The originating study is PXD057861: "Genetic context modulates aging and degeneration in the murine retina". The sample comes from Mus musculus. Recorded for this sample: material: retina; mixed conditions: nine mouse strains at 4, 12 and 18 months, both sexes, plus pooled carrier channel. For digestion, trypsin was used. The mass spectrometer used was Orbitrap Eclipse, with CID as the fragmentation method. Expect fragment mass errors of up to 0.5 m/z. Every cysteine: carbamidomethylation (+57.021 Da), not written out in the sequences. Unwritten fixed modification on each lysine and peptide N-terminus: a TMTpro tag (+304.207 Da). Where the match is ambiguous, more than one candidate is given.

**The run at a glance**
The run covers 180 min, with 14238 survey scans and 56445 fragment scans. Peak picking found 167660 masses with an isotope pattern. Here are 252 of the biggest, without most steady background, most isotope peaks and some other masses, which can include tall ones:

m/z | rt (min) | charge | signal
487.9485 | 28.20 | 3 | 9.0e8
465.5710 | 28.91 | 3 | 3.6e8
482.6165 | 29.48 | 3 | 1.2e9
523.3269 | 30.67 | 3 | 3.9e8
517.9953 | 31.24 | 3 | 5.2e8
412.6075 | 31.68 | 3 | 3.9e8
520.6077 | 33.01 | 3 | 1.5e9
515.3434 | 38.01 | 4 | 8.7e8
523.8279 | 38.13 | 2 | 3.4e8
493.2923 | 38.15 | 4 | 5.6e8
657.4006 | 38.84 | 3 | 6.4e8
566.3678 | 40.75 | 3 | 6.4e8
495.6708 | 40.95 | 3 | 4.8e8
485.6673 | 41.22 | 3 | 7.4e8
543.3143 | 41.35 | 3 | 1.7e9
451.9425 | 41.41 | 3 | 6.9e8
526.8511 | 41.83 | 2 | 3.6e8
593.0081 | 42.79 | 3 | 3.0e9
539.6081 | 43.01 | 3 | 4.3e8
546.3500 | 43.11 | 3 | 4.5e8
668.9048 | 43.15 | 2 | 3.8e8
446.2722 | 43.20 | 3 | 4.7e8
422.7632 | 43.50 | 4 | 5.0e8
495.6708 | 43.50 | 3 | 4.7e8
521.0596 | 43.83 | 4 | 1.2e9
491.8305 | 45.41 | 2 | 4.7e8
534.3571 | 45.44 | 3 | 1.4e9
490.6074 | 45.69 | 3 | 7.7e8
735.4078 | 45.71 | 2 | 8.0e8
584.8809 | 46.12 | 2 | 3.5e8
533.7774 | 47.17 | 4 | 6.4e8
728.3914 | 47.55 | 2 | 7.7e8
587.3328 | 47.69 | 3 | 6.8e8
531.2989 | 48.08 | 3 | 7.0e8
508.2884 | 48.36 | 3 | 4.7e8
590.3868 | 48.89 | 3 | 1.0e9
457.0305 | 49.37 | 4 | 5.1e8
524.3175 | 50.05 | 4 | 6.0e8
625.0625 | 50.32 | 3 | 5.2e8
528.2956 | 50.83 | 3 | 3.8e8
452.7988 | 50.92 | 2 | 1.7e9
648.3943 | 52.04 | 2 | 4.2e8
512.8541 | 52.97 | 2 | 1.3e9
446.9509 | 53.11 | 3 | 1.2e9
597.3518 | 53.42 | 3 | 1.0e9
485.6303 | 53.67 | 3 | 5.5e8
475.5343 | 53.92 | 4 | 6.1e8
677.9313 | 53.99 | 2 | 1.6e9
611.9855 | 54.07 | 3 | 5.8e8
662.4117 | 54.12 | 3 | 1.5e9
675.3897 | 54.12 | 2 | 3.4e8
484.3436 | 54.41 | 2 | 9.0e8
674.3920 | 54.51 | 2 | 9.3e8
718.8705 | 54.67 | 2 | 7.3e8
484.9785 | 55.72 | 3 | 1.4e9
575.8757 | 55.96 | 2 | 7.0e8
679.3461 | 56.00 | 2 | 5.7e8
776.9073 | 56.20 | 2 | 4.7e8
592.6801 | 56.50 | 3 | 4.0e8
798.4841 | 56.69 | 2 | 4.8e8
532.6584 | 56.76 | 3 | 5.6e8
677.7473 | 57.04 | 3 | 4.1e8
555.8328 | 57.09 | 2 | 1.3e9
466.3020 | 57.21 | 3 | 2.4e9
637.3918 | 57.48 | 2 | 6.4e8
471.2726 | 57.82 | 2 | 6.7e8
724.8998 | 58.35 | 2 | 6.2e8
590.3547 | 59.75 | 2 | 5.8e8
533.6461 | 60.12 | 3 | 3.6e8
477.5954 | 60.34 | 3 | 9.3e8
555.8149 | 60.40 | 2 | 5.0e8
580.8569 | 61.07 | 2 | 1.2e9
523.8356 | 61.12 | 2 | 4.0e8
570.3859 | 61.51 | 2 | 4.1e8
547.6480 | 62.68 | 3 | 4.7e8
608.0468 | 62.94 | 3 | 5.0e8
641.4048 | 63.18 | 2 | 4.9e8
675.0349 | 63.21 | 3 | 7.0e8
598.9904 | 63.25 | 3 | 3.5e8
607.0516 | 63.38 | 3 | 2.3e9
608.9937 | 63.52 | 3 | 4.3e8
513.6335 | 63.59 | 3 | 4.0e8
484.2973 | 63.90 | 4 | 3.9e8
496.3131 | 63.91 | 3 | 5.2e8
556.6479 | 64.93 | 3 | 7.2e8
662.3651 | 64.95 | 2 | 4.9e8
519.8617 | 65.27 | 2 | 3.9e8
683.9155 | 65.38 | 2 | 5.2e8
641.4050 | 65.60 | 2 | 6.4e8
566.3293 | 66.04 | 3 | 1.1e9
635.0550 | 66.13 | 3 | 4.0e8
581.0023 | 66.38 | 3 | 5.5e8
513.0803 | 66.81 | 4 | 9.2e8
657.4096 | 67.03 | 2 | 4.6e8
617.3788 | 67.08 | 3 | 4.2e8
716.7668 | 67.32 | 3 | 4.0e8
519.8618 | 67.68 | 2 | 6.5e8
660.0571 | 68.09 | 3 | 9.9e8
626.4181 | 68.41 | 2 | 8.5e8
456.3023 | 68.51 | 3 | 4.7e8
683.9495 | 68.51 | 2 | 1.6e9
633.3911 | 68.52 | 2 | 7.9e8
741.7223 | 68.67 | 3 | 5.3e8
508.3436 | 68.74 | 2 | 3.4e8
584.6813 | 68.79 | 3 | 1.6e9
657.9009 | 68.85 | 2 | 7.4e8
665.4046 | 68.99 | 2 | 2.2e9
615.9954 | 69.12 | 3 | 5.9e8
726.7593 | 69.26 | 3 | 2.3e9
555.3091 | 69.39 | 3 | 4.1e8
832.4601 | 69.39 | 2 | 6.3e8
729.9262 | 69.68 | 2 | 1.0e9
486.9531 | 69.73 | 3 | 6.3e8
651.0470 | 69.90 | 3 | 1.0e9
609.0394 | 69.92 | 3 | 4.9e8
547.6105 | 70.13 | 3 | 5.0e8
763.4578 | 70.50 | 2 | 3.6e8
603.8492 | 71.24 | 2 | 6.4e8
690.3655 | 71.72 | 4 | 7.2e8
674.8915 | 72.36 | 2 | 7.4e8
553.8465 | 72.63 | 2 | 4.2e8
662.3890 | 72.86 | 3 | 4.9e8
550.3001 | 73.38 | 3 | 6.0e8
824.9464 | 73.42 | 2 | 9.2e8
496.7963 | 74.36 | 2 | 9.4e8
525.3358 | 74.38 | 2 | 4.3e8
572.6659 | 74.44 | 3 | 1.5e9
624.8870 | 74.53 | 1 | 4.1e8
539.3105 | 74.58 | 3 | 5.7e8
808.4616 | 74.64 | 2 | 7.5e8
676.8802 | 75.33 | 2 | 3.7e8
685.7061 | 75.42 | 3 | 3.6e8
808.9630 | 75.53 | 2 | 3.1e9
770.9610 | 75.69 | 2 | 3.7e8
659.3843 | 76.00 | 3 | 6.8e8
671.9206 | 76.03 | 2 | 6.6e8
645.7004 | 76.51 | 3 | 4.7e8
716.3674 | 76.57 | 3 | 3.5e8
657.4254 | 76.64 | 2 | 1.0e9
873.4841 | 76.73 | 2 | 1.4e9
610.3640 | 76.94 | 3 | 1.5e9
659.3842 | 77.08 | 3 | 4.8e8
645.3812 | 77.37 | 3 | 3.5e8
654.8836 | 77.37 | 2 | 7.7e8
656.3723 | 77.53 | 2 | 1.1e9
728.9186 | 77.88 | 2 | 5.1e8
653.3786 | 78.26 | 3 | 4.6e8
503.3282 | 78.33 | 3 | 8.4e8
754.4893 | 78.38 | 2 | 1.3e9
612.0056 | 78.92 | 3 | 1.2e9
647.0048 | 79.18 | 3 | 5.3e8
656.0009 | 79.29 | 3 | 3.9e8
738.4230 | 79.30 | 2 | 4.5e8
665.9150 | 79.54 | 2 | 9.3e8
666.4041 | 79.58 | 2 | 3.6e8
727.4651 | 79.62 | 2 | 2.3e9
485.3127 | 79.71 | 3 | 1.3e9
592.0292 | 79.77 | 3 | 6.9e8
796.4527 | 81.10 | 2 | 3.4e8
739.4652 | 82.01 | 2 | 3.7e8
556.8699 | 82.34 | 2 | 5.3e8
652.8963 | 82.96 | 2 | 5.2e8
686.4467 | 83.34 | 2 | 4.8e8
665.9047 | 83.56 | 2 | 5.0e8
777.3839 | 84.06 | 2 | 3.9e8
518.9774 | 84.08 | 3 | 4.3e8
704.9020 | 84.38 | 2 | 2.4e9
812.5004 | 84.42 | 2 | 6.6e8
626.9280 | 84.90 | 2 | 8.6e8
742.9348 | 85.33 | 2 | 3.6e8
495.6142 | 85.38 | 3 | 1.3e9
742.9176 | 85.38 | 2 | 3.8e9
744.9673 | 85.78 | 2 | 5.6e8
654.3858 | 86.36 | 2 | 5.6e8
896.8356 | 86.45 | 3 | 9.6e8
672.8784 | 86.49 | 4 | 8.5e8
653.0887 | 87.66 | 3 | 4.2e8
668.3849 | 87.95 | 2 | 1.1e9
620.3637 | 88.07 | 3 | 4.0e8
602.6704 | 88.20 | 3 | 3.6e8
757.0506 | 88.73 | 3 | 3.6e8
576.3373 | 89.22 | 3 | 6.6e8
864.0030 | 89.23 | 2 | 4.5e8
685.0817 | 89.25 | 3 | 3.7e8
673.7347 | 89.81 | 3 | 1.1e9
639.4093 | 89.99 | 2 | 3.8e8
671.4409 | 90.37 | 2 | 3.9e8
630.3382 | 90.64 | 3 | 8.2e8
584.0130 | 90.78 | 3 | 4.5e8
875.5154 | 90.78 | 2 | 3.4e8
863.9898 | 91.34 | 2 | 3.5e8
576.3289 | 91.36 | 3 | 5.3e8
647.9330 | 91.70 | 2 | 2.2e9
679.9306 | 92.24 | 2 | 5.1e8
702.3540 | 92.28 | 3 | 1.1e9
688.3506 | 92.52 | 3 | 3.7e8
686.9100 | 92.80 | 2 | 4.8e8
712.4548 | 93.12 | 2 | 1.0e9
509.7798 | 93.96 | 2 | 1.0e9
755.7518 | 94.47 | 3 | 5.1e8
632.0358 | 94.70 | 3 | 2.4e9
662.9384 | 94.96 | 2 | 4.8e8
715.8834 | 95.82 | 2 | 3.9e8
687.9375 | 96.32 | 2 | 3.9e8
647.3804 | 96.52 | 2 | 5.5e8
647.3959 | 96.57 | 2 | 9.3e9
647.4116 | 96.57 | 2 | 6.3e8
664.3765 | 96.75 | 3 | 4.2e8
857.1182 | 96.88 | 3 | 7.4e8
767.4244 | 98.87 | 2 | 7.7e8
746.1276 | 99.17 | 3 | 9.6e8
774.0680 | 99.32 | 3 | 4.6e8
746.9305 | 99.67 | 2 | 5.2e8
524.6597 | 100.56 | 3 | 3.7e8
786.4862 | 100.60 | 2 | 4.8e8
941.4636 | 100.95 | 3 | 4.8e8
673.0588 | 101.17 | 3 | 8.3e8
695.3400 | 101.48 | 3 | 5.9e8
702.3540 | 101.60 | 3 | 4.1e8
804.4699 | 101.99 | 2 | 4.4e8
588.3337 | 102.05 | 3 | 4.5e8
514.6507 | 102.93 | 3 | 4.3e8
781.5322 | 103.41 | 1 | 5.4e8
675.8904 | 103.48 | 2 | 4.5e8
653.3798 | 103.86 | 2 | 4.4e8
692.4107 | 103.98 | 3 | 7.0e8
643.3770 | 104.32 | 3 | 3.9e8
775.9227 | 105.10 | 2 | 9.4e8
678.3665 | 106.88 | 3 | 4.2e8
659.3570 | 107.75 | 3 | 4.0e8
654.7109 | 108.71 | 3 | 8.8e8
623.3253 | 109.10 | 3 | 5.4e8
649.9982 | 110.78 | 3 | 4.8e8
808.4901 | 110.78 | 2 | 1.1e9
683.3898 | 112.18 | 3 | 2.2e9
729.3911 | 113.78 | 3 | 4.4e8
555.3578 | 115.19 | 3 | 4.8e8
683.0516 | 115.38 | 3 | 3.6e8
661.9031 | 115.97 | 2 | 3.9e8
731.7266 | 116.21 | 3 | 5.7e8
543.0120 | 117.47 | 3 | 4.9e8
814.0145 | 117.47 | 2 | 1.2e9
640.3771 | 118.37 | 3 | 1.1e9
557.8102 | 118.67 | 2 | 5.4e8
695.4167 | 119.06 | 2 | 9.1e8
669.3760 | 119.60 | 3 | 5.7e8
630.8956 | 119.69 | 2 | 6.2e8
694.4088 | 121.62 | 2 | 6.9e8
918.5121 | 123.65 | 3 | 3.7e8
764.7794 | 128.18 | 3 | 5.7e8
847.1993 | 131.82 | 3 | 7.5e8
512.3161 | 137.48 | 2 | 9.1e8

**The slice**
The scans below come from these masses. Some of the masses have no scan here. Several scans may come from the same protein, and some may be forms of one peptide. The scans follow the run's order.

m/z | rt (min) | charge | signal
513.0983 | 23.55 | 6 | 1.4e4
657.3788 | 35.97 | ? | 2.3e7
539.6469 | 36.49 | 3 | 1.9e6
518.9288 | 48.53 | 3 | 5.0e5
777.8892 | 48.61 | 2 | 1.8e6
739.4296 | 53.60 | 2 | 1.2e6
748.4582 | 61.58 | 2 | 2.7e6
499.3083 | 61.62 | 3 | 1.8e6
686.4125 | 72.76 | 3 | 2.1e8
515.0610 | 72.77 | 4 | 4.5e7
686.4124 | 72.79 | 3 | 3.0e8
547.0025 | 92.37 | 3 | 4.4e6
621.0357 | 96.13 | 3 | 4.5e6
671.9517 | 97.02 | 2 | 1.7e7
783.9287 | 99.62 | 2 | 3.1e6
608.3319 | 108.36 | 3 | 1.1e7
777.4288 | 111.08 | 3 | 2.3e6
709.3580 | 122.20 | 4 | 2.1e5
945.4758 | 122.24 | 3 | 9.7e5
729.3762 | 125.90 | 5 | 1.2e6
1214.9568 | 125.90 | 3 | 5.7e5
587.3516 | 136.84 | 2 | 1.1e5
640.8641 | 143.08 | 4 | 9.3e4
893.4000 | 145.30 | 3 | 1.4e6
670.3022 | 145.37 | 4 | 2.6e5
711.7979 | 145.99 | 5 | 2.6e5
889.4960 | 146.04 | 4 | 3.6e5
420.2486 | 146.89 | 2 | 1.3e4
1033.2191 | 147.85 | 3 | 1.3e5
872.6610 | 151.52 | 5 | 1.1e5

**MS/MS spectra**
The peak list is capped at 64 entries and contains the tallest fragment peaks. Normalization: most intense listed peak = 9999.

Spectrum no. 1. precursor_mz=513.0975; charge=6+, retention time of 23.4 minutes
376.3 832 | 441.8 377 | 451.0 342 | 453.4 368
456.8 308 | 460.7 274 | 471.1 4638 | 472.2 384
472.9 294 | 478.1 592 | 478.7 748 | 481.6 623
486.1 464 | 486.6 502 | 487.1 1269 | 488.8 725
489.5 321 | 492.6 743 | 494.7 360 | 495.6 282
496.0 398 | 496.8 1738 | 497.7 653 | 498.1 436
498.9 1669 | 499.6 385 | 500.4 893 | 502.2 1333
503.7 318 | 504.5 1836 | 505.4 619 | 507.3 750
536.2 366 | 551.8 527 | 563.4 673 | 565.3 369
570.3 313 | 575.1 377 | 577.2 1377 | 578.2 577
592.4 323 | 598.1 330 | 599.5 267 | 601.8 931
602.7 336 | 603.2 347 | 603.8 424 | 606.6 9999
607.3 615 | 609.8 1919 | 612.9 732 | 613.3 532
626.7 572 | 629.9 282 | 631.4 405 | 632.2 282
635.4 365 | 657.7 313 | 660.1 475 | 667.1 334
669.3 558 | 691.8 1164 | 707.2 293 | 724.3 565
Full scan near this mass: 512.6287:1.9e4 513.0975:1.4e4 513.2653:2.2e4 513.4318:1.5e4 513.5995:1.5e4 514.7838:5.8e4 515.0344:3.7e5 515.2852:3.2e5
Explained peaks: none made
Rank 1: unassigned

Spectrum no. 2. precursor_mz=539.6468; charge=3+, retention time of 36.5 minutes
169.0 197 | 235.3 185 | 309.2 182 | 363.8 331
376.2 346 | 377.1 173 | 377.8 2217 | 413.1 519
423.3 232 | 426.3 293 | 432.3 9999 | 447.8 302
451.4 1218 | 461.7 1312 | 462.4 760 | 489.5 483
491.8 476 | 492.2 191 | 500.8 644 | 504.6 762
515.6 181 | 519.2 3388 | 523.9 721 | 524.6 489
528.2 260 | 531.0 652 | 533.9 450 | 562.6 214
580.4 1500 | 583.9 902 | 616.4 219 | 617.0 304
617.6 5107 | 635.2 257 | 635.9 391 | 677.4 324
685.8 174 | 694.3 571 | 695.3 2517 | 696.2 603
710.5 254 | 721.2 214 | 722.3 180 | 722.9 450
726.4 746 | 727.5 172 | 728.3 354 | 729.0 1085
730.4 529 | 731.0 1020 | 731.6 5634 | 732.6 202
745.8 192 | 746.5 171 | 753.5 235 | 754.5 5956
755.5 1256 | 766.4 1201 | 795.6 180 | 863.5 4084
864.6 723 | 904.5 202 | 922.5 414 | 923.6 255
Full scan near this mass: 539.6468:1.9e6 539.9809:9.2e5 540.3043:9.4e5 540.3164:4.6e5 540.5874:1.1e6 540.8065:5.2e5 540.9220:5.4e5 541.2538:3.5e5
Explained peaks:
mz,ion
432.3,y_5²⁺
754.5,b_4
863.5,y_5
519.2,b_7²⁺
695.3,y_3
377.8,b_4²⁺
580.4,y_2
461.7,b_6²⁺
755.5,b_4 M+1
451.4,y_1
766.4,y_4
583.9,b_8²⁺
864.6,y_5 M+1
500.8,y_6²⁺
696.2,y_3 M+1
489.5,b_2
376.2,b_1
677.4,y_3-H2O
426.3,b_5²⁺
Rank 1: AIQHPADEK [99%]
Protein: CYFIP-related Rac1 interactor B (Cyrib, Q921M7)

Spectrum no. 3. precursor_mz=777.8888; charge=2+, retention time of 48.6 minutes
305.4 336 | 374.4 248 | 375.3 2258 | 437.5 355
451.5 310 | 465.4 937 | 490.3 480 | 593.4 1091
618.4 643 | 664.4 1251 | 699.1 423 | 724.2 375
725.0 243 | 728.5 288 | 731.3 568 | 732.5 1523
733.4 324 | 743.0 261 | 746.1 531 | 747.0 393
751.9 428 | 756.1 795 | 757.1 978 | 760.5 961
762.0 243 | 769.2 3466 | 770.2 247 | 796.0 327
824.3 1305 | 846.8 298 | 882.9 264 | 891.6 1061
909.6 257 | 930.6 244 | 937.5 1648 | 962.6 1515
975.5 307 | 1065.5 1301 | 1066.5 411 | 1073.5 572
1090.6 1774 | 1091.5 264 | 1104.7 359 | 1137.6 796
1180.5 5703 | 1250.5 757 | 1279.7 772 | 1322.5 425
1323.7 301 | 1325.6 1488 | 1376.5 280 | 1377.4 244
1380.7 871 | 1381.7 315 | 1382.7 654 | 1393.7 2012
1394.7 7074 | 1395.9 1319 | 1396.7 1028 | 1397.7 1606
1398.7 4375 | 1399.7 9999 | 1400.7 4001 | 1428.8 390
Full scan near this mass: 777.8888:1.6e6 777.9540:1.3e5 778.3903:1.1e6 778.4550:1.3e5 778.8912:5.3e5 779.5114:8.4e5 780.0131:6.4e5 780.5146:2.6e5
Explained peaks:
mz,ion
1180.5,b_7
769.2,parent-H2O²⁺
375.3,y_3
1090.6,y_9
937.5,b_5
962.6,y_8
824.3,b_4
1065.5,b_6
664.4,b_3
593.4,b_2
891.6,y_7
465.4,b_1
1380.7,b_9
1279.7,b_8
618.4,y_5
1073.5,y_9-NH3
490.3,y_4
1066.5,b_6 M+1
1381.7,b_9 M+1
1091.5,y_9 M+1
Rank 1: CQACLQDVTR [99%]
Protein: Tumor necrosis factor alpha-induced protein 3 (Tnfaip3, Q60769)

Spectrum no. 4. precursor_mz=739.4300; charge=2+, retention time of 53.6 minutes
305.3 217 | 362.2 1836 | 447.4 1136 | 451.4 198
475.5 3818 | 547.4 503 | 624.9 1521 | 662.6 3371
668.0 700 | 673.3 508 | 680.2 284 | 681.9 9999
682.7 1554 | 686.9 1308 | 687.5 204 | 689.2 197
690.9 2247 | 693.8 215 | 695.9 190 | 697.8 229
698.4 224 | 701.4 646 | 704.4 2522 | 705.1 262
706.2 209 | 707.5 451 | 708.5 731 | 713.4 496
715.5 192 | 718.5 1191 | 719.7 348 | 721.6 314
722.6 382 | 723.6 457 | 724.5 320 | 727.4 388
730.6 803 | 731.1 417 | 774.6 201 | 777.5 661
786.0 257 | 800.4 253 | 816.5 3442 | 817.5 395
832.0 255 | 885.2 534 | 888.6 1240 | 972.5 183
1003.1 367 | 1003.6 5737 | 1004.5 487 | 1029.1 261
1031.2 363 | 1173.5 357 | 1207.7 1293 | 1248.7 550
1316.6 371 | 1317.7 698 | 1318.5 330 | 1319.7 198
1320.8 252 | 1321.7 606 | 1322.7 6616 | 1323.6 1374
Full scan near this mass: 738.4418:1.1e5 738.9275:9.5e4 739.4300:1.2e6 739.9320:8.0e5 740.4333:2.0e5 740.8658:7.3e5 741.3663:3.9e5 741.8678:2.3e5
Explained peaks:
mz,ion
681.9,b_7²⁺
1003.6,y_6
475.5,b_2
816.5,b_5
662.6,y_3
362.2,b_1
624.9,b_6²⁺
447.4,a_2
730.6,parent-H2O²⁺
777.5,y_4
701.4,b_4
1248.7,b_6
1004.5,y_6 M+1
817.5,b_5 M+1
Rank 1: GIPEDKNP [99%]
Protein: Guanine nucleotide-binding protein G(T) subunit gamma-T1 (Gngt1, Q61012) (or a close relative)

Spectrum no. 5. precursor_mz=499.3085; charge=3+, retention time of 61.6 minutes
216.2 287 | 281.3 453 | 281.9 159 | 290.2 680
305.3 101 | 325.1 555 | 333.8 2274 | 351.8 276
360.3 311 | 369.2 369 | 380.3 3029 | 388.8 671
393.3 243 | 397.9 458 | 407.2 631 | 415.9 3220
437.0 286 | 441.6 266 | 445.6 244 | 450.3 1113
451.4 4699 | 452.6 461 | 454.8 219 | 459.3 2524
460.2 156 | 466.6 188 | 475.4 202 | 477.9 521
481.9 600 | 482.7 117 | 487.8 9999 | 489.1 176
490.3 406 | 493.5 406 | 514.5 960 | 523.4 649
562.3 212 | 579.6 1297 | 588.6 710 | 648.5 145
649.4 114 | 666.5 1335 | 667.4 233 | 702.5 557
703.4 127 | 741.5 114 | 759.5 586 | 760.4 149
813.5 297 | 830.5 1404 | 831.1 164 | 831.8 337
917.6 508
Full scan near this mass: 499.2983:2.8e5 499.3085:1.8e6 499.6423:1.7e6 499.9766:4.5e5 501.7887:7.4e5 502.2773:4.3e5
Explained peaks:
mz,ion
451.4,y_1
415.9,b_6²⁺
380.3,b_5²⁺
459.3,b_7²⁺
333.8,y_3²⁺
830.5,b_6
666.5,y_3
579.6,y_2
450.3,b_7-H2O²⁺
514.5,b_8-H2O²⁺
290.2,y_2²⁺
523.4,b_8²⁺
759.5,b_5
702.5,b_4
917.6,b_7
397.9,y_5²⁺
369.2,y_4²⁺
351.8,b_4²⁺
667.4,y_3 M+1
454.8,y_6²⁺
475.4,b_2
760.4,b_5 M+1
703.4,b_4 M+1
Rank 1: GLLNGASQK [99%]
Protein: Splicing factor 3B subunit 3 (Sf3b3, Q921M3)

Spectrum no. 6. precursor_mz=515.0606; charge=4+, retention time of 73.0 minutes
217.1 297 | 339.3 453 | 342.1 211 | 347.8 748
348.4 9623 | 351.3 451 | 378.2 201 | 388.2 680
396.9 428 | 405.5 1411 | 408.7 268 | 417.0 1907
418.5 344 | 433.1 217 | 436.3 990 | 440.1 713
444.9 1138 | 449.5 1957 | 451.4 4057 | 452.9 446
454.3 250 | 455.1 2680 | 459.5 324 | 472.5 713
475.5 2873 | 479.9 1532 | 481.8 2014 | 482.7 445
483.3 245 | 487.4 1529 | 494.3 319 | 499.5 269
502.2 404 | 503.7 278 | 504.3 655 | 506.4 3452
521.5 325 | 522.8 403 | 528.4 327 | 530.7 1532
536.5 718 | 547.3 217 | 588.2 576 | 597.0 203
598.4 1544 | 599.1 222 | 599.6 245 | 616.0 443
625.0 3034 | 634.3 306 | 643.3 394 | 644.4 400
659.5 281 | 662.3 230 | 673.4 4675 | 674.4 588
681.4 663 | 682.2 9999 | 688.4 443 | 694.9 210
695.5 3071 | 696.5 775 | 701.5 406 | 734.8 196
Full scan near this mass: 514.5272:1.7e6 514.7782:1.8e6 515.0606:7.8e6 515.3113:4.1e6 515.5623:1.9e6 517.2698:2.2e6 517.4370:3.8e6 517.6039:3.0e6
Compared with scan 4, this peptide measures about 579.37 Da heavier. The peaks in common include that scan's b_2, b_4, b_6²⁺ and b_7²⁺.
Explained peaks:
mz,ion
682.2,b_7²⁺
348.4,y_3²⁺
451.4,y_1
695.5,y_3
625.0,b_6²⁺
475.5,b_2
598.4,y_2
405.5,y_4²⁺
696.5,y_3 M+1
701.5,b_4
Rank 1: GIPEDKNPFK [95%]
Protein: Guanine nucleotide-binding protein G(T) subunit gamma-T1 (Gngt1, Q61012) (or a close relative)

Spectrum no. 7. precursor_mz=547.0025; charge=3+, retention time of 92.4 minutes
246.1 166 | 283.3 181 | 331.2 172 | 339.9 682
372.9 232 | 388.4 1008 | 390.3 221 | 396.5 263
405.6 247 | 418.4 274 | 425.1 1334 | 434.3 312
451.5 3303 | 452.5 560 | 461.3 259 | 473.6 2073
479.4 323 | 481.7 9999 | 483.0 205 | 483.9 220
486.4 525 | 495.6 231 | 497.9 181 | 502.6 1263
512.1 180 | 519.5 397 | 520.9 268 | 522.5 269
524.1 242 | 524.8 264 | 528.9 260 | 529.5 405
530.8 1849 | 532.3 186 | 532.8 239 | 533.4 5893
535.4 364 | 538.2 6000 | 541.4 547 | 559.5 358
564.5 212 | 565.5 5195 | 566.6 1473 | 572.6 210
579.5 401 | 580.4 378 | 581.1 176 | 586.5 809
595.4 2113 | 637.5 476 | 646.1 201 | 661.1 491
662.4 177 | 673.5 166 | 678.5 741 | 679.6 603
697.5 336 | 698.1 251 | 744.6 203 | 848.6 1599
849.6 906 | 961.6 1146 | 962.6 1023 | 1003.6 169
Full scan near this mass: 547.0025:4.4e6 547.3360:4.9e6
Explained peaks:
mz,ion
481.7,b_6²⁺
538.2,b_7²⁺
565.5,y_2
451.5,y_1
848.6,b_5
566.6,y_2 M+1
425.1,b_5²⁺
961.6,b_6
849.6,b_5 M+1
678.5,y_3
452.5,y_1 M+1
519.5,b_2
418.4,b_1
396.5,y_4²⁺
528.9,b_7-H2O²⁺
Rank 1: LTAEELLNK [80%]
Protein: AP2-associated protein kinase 1 (Aak1, Q3UHJ0), if the peptide is right

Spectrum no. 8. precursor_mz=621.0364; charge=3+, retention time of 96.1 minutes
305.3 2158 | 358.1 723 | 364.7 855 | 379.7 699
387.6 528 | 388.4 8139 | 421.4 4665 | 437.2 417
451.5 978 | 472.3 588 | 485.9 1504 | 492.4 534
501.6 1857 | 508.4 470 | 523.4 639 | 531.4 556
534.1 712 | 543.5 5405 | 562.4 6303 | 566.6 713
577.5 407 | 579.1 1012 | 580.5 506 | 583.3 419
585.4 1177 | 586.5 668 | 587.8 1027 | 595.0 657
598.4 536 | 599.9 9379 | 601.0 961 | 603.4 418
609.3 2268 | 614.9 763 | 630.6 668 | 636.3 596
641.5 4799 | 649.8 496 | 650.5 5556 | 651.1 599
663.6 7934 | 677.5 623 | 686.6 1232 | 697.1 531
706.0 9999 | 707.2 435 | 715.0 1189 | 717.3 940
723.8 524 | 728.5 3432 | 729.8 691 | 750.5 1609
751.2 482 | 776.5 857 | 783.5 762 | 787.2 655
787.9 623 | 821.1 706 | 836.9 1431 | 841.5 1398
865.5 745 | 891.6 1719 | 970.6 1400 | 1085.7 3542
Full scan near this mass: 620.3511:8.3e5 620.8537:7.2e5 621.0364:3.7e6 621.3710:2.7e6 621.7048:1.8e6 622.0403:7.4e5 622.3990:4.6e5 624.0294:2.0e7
Explained peaks:
mz,ion
706.0,b_10²⁺
599.9,b_8²⁺
663.6,y_3
562.4,y_2
650.5,b_9²⁺
543.5,b_7²⁺
641.5,b_9-H2O²⁺
421.4,b_5²⁺
1085.7,b_7
728.5,b_4
501.6,b_2 or y_6-H2O²⁺
891.6,y_5
485.9,b_6²⁺
970.6,b_6
841.5,b_5
451.5,y_1
776.5,y_4
Rank 1: PVINIEDLTE[Dehydrated]K [65%]; else PVINIEDLT[Dehydrated]EK [25%]
Protein: Guanine nucleotide-binding protein G(T) subunit gamma-T1 (Gngt1, Q61012)

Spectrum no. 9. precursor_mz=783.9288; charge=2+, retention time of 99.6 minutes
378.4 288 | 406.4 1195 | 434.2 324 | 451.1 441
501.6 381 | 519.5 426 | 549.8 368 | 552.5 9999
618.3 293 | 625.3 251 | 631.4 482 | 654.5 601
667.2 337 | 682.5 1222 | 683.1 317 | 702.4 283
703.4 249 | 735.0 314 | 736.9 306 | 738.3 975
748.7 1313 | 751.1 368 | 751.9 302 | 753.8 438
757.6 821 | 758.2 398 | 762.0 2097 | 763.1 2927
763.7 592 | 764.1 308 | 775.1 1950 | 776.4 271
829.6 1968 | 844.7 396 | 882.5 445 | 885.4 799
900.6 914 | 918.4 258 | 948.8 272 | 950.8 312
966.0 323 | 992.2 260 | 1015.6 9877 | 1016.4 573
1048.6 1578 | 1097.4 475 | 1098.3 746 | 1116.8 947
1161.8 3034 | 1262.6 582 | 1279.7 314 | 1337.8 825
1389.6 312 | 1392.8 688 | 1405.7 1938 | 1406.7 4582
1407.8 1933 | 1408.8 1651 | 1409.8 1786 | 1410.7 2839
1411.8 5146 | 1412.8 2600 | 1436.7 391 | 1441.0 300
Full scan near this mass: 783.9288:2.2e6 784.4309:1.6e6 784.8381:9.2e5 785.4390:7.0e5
Explained peaks:
mz,ion
552.5,y_4
1015.6,b_6
1161.8,y_9
829.6,b_4
775.1,parent-H2O²⁺
1048.6,y_8
682.5,b_3
406.4,b_1
738.3,y_6
1116.8,b_7
900.6,b_5
885.4,y_7
1392.8,b_9
654.5,a_3
1016.4,b_6 M+1
519.5,b_2
501.6,b_2-H2O
1279.7,b_8
378.4,a_1
Rank 1: TLYFADTYLR [99%]
Protein: LLGL scribble cell polarity complex component 2 (Llgl2, Q3TJ91)

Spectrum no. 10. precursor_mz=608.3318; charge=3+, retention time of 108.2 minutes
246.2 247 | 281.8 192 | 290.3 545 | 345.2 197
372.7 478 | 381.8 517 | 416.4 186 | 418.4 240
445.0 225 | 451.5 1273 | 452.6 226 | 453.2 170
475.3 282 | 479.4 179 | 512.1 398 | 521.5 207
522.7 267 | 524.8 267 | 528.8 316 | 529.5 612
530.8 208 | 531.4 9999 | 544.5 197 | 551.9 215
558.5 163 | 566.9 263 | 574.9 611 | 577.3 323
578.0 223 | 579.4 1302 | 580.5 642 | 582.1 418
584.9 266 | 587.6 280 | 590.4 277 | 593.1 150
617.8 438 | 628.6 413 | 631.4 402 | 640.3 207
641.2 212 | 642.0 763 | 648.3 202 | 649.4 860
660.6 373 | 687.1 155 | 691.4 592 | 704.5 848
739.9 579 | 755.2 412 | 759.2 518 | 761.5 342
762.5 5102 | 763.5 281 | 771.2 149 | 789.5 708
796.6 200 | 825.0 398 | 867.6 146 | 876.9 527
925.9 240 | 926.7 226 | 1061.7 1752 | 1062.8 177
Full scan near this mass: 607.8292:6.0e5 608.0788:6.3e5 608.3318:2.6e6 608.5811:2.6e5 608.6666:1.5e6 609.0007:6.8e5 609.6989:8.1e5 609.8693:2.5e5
Explained peaks:
mz,ion
531.4,y_9²⁺
762.5,b_5
1061.7,y_9
649.4,b_4
704.5,b_10²⁺
691.4,y_6
825.0,b_13²⁺
763.5,b_5 M+1
566.9,b_8²⁺
246.2,y_2
1062.8,y_9 M+1
Rank 1: AGDTIPCIFQAVAR [99%]
Protein: Long-chain fatty acid transport protein 1 (Slc27a1, Q60714)

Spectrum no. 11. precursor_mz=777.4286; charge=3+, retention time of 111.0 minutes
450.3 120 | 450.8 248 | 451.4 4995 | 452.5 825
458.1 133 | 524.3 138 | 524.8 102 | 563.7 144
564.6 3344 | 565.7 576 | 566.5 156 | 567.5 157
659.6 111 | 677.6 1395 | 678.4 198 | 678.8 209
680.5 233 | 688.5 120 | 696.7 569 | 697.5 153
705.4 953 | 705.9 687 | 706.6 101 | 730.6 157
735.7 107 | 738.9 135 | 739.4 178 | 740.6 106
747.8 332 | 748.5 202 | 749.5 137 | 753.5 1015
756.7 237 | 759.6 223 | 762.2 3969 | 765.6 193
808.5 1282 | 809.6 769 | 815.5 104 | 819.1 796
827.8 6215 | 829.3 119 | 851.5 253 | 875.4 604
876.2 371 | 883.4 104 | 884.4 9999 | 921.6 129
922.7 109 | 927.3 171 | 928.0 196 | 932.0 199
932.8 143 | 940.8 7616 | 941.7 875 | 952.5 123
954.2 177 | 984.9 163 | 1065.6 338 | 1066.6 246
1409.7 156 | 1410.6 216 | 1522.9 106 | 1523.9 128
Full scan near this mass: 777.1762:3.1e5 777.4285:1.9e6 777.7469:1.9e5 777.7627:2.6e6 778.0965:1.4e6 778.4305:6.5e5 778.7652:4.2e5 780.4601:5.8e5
Explained peaks:
mz,ion
884.4,b_13²⁺
940.8,b_14²⁺
827.8,b_12²⁺
451.4,y_1
762.2,b_11²⁺
564.6,y_2
677.6,y_3
808.5,y_4
705.4,b_10²⁺
452.5,y_1 M+1
809.6,y_4 M+1
565.7,y_2 M+1
1065.6,b_7
851.5,b_5
1066.6,b_7 M+1
680.5,b_3
678.4,y_3 M+1
1409.7,b_10
Rank 1: NFNGNTLDNDIMLIK [99%]
Protein: Trypsin (P00761, Sus scrofa), a common contaminant

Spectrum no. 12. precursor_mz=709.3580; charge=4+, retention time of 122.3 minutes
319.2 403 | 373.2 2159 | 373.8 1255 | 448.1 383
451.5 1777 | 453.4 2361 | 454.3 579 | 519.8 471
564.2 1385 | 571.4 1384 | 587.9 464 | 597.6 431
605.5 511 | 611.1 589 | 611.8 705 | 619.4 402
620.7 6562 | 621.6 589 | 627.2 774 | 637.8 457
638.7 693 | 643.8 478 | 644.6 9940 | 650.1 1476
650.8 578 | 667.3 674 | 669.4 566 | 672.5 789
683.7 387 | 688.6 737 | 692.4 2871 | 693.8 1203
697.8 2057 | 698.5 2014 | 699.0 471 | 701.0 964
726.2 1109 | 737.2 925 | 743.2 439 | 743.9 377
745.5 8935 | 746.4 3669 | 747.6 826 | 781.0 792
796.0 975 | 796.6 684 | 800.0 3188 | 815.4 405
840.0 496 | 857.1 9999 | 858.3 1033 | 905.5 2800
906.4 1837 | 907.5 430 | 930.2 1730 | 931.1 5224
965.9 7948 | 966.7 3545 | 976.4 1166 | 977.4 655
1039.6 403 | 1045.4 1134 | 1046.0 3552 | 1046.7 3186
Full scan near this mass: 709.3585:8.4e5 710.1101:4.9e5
Explained peaks:
mz,ion
745.5,y_7
965.9,b_14²⁺
1046.0,b_15²⁺
905.5,y_8
453.4,y_8²⁺
373.2,y_7²⁺
906.4,y_8 M+1
930.2,b_13²⁺
976.4,y_9
1045.4,y_18²⁺
726.2,b_10²⁺
977.4,y_9 M+1
319.2,y_3
619.4,y_11²⁺
Rank 1: EQSPLLHLDLFNFACPEAEGSR [99%]
Protein: Coiled-coil domain-containing protein 177 (Ccdc177, Q3UHB8)

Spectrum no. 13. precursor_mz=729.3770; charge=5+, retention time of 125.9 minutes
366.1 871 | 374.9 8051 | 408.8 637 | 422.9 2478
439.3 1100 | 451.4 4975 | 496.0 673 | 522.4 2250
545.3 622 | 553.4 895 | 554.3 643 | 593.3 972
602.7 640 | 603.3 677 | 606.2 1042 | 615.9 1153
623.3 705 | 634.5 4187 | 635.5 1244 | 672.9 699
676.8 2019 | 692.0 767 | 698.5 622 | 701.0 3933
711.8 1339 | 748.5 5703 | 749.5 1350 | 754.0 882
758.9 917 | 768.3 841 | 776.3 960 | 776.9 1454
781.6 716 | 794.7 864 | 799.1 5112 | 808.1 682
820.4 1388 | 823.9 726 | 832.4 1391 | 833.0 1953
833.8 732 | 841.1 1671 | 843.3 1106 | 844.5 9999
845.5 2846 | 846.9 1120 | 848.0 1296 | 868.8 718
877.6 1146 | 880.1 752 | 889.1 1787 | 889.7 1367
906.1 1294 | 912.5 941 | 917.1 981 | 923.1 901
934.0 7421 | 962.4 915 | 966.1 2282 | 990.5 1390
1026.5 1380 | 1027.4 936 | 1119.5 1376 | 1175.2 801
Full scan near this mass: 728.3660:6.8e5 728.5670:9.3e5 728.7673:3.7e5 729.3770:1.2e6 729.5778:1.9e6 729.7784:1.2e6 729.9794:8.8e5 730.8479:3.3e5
Explained peaks:
mz,ion
844.5,b_5
374.9,y_4²⁺
934.0,y_14²⁺
748.5,y_4
451.4,y_1
634.5,b_3
845.5,b_5 M+1
522.4,y_2
889.1,b_15²⁺
841.1,y_12²⁺
832.4,b_14²⁺
990.5,y_15²⁺
749.5,y_4 M+1
635.5,b_3 M+1
877.6,y_5
439.3,y_5²⁺
553.4,y_7²⁺
880.1,b_15-H2O²⁺
Rank 1: SLEPLPSSGTDFGALGEEAEFVEVEPEAK [90%]
Protein: Sorting and assembly machinery component 50 homolog (Samm50, Q8BGH2)

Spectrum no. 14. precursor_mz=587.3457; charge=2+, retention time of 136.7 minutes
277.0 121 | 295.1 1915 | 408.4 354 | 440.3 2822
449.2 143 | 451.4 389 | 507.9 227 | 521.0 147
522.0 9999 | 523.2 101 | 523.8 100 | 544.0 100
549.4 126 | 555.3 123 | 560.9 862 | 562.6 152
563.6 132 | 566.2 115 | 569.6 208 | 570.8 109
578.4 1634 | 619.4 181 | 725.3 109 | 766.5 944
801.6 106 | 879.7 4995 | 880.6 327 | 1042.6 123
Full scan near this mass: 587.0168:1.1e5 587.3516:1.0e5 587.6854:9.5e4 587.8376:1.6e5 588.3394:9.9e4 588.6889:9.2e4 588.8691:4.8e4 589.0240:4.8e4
Explained peaks:
mz,ion
879.7,b_6
295.1,y_2
578.4,parent-H2O²⁺
766.5,b_5
408.4,y_3
880.6,b_6 M+1
619.4,b_4
Rank 1: GSIGFLYL [99%]
Protein: Splicing factor 3B subunit 3 (Sf3b3, Q921M3)

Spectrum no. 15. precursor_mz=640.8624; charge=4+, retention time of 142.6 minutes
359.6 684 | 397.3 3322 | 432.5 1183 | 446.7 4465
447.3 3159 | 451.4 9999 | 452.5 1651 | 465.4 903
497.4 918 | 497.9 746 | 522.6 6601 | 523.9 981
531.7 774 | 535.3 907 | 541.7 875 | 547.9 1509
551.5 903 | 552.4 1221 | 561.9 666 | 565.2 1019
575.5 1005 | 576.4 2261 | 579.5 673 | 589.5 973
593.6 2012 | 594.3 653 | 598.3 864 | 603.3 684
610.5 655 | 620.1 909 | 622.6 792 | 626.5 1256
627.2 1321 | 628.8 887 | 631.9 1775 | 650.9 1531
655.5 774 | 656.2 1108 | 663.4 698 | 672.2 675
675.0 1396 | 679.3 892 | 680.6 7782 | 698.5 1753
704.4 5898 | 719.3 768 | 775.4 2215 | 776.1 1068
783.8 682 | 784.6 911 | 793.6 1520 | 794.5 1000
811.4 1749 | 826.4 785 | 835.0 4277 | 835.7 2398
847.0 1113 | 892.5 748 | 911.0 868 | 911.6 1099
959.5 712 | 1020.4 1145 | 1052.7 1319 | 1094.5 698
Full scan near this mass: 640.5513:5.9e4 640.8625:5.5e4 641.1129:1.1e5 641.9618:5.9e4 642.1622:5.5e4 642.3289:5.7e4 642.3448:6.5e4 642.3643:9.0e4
Explained peaks:
mz,ion
451.4,y_1
522.6,y_2
835.0,y_13²⁺
397.3,b_4²⁺
593.6,y_3
811.4,b_12²⁺
793.6,b_4
627.2,y_9²⁺
1052.7,a_7
1020.4,b_16²⁺
794.5,b_4 M+1
784.6,y_12²⁺
551.5,b_2
719.3,b_10²⁺
892.5,b_5
Rank 1: FVQNVTSDLQLAAEFAAK [99%]
Protein: Forkhead box protein K1 (Foxk1, P42128)

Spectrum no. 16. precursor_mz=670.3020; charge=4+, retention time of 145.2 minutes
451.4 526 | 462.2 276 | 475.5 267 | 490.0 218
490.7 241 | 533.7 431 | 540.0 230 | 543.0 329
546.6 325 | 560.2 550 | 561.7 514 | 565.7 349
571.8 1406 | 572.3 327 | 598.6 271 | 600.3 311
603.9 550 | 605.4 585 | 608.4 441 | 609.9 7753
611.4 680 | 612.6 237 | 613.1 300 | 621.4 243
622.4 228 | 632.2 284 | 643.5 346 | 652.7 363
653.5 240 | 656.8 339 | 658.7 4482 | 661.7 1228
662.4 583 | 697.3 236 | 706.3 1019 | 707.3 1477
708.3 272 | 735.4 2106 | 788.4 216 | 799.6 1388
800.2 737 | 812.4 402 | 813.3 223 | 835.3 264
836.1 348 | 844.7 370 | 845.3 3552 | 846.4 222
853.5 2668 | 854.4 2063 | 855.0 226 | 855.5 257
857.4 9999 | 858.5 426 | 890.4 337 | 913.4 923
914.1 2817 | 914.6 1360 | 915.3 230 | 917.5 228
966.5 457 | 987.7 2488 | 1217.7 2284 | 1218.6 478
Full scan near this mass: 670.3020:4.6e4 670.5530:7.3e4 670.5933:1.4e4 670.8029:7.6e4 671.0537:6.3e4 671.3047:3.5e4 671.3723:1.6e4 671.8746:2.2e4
Explained peaks:
mz,ion
857.4,b_12²⁺
853.5,y_7
799.6,b_11²⁺
661.7,b_9²⁺
706.3,y_6
913.4,b_13²⁺
966.5,y_8
475.5,b_2
835.3,y_7-H2O
Rank 1: AVHADFFNDFEDLFDDDDVQ [90%]
Protein: COP9 signalosome complex subunit 9 (Cops9, Q3U898)

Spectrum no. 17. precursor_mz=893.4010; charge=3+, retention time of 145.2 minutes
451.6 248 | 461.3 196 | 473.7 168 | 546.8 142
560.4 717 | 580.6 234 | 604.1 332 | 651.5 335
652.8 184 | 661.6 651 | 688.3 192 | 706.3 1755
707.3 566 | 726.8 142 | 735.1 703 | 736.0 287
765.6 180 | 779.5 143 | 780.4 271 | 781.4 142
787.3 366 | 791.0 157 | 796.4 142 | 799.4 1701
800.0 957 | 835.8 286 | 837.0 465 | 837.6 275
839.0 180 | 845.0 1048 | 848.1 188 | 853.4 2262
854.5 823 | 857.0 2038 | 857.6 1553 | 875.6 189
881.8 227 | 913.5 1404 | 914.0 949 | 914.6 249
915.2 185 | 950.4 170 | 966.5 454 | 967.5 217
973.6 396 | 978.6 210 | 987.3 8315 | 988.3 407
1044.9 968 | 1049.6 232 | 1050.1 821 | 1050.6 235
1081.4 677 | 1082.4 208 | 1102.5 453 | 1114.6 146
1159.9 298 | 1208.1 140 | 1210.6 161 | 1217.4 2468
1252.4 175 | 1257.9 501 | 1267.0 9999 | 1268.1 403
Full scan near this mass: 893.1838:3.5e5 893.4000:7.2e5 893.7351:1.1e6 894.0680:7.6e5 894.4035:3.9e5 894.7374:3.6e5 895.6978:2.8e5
Same neutral mass as scan 16, in a different charge state and at about the same time. The peaks in common include that scan's b_9²⁺, b_11²⁺, b_12²⁺, b_13²⁺, y_6, y_7 and y_8.
Explained peaks:
mz,ion
1267.0,b_19²⁺
987.3,b_14²⁺
1217.4,b_18²⁺
853.4,y_7
857.0,b_12²⁺
706.3,y_6
799.4,b_11²⁺
913.5,b_13²⁺
1044.9,b_15²⁺
854.5,y_7 M+1
735.1,b_10²⁺
1081.4,y_9
661.6,b_9²⁺
707.3,y_6 M+1
966.5,y_8
604.1,b_8²⁺
967.5,y_8 M+1
1082.4,y_9 M+1
Rank 1: AVHADFFNDFEDLFDDDDVQ [99%]
Protein: COP9 signalosome complex subunit 9 (Cops9, Q3U898)

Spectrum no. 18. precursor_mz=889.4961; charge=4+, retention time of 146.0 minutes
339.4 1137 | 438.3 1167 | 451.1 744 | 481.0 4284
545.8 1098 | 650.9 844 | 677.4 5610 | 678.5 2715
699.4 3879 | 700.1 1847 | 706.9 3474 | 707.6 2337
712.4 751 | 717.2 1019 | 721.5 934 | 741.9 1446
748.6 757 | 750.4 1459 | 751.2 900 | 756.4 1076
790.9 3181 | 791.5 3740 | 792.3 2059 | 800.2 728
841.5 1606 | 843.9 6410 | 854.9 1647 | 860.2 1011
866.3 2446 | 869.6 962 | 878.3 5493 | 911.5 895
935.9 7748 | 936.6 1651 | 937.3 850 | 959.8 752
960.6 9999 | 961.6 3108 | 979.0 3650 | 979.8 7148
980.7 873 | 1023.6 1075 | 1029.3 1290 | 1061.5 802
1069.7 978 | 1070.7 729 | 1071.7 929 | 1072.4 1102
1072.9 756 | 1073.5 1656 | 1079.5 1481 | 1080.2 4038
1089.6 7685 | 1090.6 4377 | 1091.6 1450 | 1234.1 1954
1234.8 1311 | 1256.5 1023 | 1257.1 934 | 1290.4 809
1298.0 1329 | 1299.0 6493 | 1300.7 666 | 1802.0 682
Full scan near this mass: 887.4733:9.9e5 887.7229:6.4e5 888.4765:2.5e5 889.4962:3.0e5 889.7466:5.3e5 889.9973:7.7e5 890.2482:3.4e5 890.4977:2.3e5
Explained peaks:
mz,ion
960.6,y_6
935.9,y_14²⁺
1089.6,b_9
843.9,b_15²⁺
677.4,y_3
878.3,y_13²⁺
1090.6,b_9 M+1
481.0,y_6²⁺
699.4,b_5-H2O or y_10²⁺
979.0,y_15²⁺
706.9,b_12²⁺
790.9,b_14-H2O²⁺
961.6,y_6 M+1
678.5,y_3 M+1
1234.1,y_20²⁺
1079.5,b_19²⁺
750.4,b_13²⁺
339.4,y_3²⁺
1072.4,y_17²⁺
717.2,b_5
1290.4,y_21²⁺
748.6,y_4
451.1,y_1
800.2,b_14²⁺
1300.7,y_9
Rank 1: GGQAVDSGIPLLSVSDPFIPLQVPDAPEK [99%]
Protein: AP2-associated protein kinase 1 (Aak1, Q3UHJ0)

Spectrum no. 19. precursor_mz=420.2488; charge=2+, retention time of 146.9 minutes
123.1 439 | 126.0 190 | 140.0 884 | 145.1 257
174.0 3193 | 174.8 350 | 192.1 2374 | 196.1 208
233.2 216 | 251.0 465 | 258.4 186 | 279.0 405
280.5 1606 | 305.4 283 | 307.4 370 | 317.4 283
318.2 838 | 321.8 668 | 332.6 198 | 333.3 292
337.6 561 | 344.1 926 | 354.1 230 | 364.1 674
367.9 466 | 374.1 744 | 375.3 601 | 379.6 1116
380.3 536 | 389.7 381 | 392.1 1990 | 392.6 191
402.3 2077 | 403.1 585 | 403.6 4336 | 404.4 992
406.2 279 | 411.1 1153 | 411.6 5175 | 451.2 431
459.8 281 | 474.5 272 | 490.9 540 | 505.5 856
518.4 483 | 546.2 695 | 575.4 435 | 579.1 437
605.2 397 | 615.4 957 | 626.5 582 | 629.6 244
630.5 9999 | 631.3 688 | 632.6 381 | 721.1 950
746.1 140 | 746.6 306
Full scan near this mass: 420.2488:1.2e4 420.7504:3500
Explained peaks: none made
Rank 1: unidentified

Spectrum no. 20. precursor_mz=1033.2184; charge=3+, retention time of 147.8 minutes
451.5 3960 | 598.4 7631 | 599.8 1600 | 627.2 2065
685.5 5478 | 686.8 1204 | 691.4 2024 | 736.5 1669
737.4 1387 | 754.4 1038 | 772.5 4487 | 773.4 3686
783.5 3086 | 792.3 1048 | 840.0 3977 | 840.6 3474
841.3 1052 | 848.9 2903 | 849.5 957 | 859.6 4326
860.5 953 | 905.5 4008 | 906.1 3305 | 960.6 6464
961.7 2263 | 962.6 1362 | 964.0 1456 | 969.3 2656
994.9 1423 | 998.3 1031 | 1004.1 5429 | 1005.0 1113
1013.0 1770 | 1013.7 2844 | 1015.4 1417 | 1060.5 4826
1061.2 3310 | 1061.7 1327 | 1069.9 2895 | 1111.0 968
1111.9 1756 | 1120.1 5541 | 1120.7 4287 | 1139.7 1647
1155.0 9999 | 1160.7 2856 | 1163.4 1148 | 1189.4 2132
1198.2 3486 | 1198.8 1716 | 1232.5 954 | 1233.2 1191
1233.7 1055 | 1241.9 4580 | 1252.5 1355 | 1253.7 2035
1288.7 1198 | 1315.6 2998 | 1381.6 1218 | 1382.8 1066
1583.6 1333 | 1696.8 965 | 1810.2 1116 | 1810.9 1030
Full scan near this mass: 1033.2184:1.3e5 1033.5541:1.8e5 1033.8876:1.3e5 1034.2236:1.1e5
Explained peaks:
mz,ion
1155.0,b_18-H2O²⁺
598.4,y_2
960.6,y_6
1120.1,b_17²⁺
685.5,y_3
1004.1,b_15-H2O²⁺
1060.5,b_16-H2O²⁺
1241.9,b_20-H2O²⁺
772.5,y_4
859.6,y_5
905.5,b_13²⁺
840.0,b_12-H2O²⁺
451.5,y_1
1198.2,b_19-H2O²⁺
783.5,b_11-H2O²⁺
1069.9,b_16²⁺
1160.7,y_8
961.7,y_6 M+1
691.4,b_9²⁺
1139.7,b_7
1288.7,y_9
1810.2,b_13
754.4,y_4-H2O
1696.8,b_12
860.5,y_5 M+1
Rank 1: IYSENLDLEDSLLQSLTSSSFK [99%]
Protein: Microtubule-associated protein 9 (Map9, Q3TRR0)

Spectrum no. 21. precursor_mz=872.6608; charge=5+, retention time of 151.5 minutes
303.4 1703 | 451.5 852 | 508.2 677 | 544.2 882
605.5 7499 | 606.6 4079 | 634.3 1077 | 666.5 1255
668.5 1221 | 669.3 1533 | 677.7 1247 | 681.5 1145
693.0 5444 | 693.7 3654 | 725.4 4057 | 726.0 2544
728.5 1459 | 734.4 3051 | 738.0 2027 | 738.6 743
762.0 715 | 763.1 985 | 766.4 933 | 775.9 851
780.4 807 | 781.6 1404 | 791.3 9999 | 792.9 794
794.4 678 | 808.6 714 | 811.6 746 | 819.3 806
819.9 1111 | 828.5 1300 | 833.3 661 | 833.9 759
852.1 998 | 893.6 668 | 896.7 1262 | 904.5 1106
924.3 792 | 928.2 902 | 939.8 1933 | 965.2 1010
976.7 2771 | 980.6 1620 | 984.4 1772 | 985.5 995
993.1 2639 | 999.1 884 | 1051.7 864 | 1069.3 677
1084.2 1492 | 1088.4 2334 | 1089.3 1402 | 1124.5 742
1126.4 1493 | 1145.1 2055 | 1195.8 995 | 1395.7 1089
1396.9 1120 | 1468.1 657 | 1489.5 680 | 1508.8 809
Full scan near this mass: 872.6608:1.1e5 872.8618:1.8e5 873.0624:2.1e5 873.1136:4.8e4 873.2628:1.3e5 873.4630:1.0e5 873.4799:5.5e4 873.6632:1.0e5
Explained peaks:
mz,ion
791.3,b_12²⁺
605.5,y_3
693.0,y_11²⁺
734.4,b_11²⁺
984.4,b_6
303.4,y_3²⁺
728.5,y_12²⁺ or a_4
828.5,y_14²⁺
985.5,b_6 M+1
999.1,y_17²⁺
451.5,y_1
792.9,y_13²⁺
1124.5,b_18²⁺
508.2,y_2
Rank 1: FCSGDLGPESILPDTQLLDPMLAEAPTTPLAQAPGK [90%]
Protein: Long-chain fatty acid transport protein 1 (Slc27a1, Q60714)

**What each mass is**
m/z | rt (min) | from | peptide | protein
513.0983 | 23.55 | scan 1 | not assigned | -
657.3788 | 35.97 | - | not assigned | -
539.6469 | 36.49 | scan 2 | AIQHPADEK | Cyrib
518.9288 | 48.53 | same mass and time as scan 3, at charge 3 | CQACLQDVTR | Tnfaip3
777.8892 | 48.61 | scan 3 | CQACLQDVTR | Tnfaip3
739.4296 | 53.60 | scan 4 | GIPEDKNP | Gngt1 (or a close relative)
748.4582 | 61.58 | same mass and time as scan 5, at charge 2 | GLLNGASQK | Sf3b3
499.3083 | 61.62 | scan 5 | GLLNGASQK | Sf3b3
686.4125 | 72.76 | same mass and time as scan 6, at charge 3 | GIPEDKNPFK | Gngt1 (or a close relative)
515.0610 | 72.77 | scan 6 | GIPEDKNPFK | Gngt1 (or a close relative)
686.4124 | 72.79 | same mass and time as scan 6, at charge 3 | GIPEDKNPFK | Gngt1 (or a close relative)
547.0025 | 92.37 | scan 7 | LTAEELLNK (uncertain) | Aak1, if the peptide is right
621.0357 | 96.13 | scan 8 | PVINIEDLTE[Dehydrated]K (site uncertain) | Gngt1
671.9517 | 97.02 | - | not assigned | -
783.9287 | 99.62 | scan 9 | TLYFADTYLR | Llgl2
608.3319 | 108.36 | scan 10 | AGDTIPCIFQAVAR | Slc27a1
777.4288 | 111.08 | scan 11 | NFNGNTLDNDIMLIK | Trypsin (P00761) of Sus scrofa, a contaminant
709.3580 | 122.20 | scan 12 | EQSPLLHLDLFNFACPEAEGSR | Ccdc177
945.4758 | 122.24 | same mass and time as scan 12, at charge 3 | EQSPLLHLDLFNFACPEAEGSR | Ccdc177
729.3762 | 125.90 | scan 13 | SLEPLPSSGTDFGALGEEAEFVEVEPEAK | Samm50
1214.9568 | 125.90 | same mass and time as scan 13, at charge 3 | SLEPLPSSGTDFGALGEEAEFVEVEPEAK | Samm50
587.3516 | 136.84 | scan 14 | GSIGFLYL | Sf3b3
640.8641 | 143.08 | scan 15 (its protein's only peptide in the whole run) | FVQNVTSDLQLAAEFAAK | Foxk1 (rests on one peptide)
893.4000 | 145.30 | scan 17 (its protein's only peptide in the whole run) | AVHADFFNDFEDLFDDDDVQ | Cops9 (rests on one peptide)
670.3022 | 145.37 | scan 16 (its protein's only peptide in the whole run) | AVHADFFNDFEDLFDDDDVQ | Cops9 (rests on one peptide)
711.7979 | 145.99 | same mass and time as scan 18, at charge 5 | GGQAVDSGIPLLSVSDPFIPLQVPDAPEK | Aak1
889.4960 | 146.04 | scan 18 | GGQAVDSGIPLLSVSDPFIPLQVPDAPEK | Aak1
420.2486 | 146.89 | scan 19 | not assigned | -
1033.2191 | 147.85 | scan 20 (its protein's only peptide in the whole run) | IYSENLDLEDSLLQSLTSSSFK | Map9 (rests on one peptide)
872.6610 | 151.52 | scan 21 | FCSGDLGPESILPDTQLLDPMLAEAPTTPLAQAPGK | Slc27a1

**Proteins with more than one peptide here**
- Scans 4, 6 and 8: 3 peptides of Guanine nucleotide-binding protein G(T) subunit gamma-T1 (Gngt1, Q61012). These scans cover residues 2-12 and 56-65 of its 74 residues. 2 of the peptides could also come from a close relative.
- Scans 5 and 14: 2 peptides of Splicing factor 3B subunit 3 (Sf3b3, Q921M3). These scans cover residues 658-665 and 1080-1088 of its 1217 residues.
- Scans 10 and 21: 2 peptides of Long-chain fatty acid transport protein 1 (Slc27a1, Q60714). These scans cover residues 74-87 and 203-238 of its 646 residues.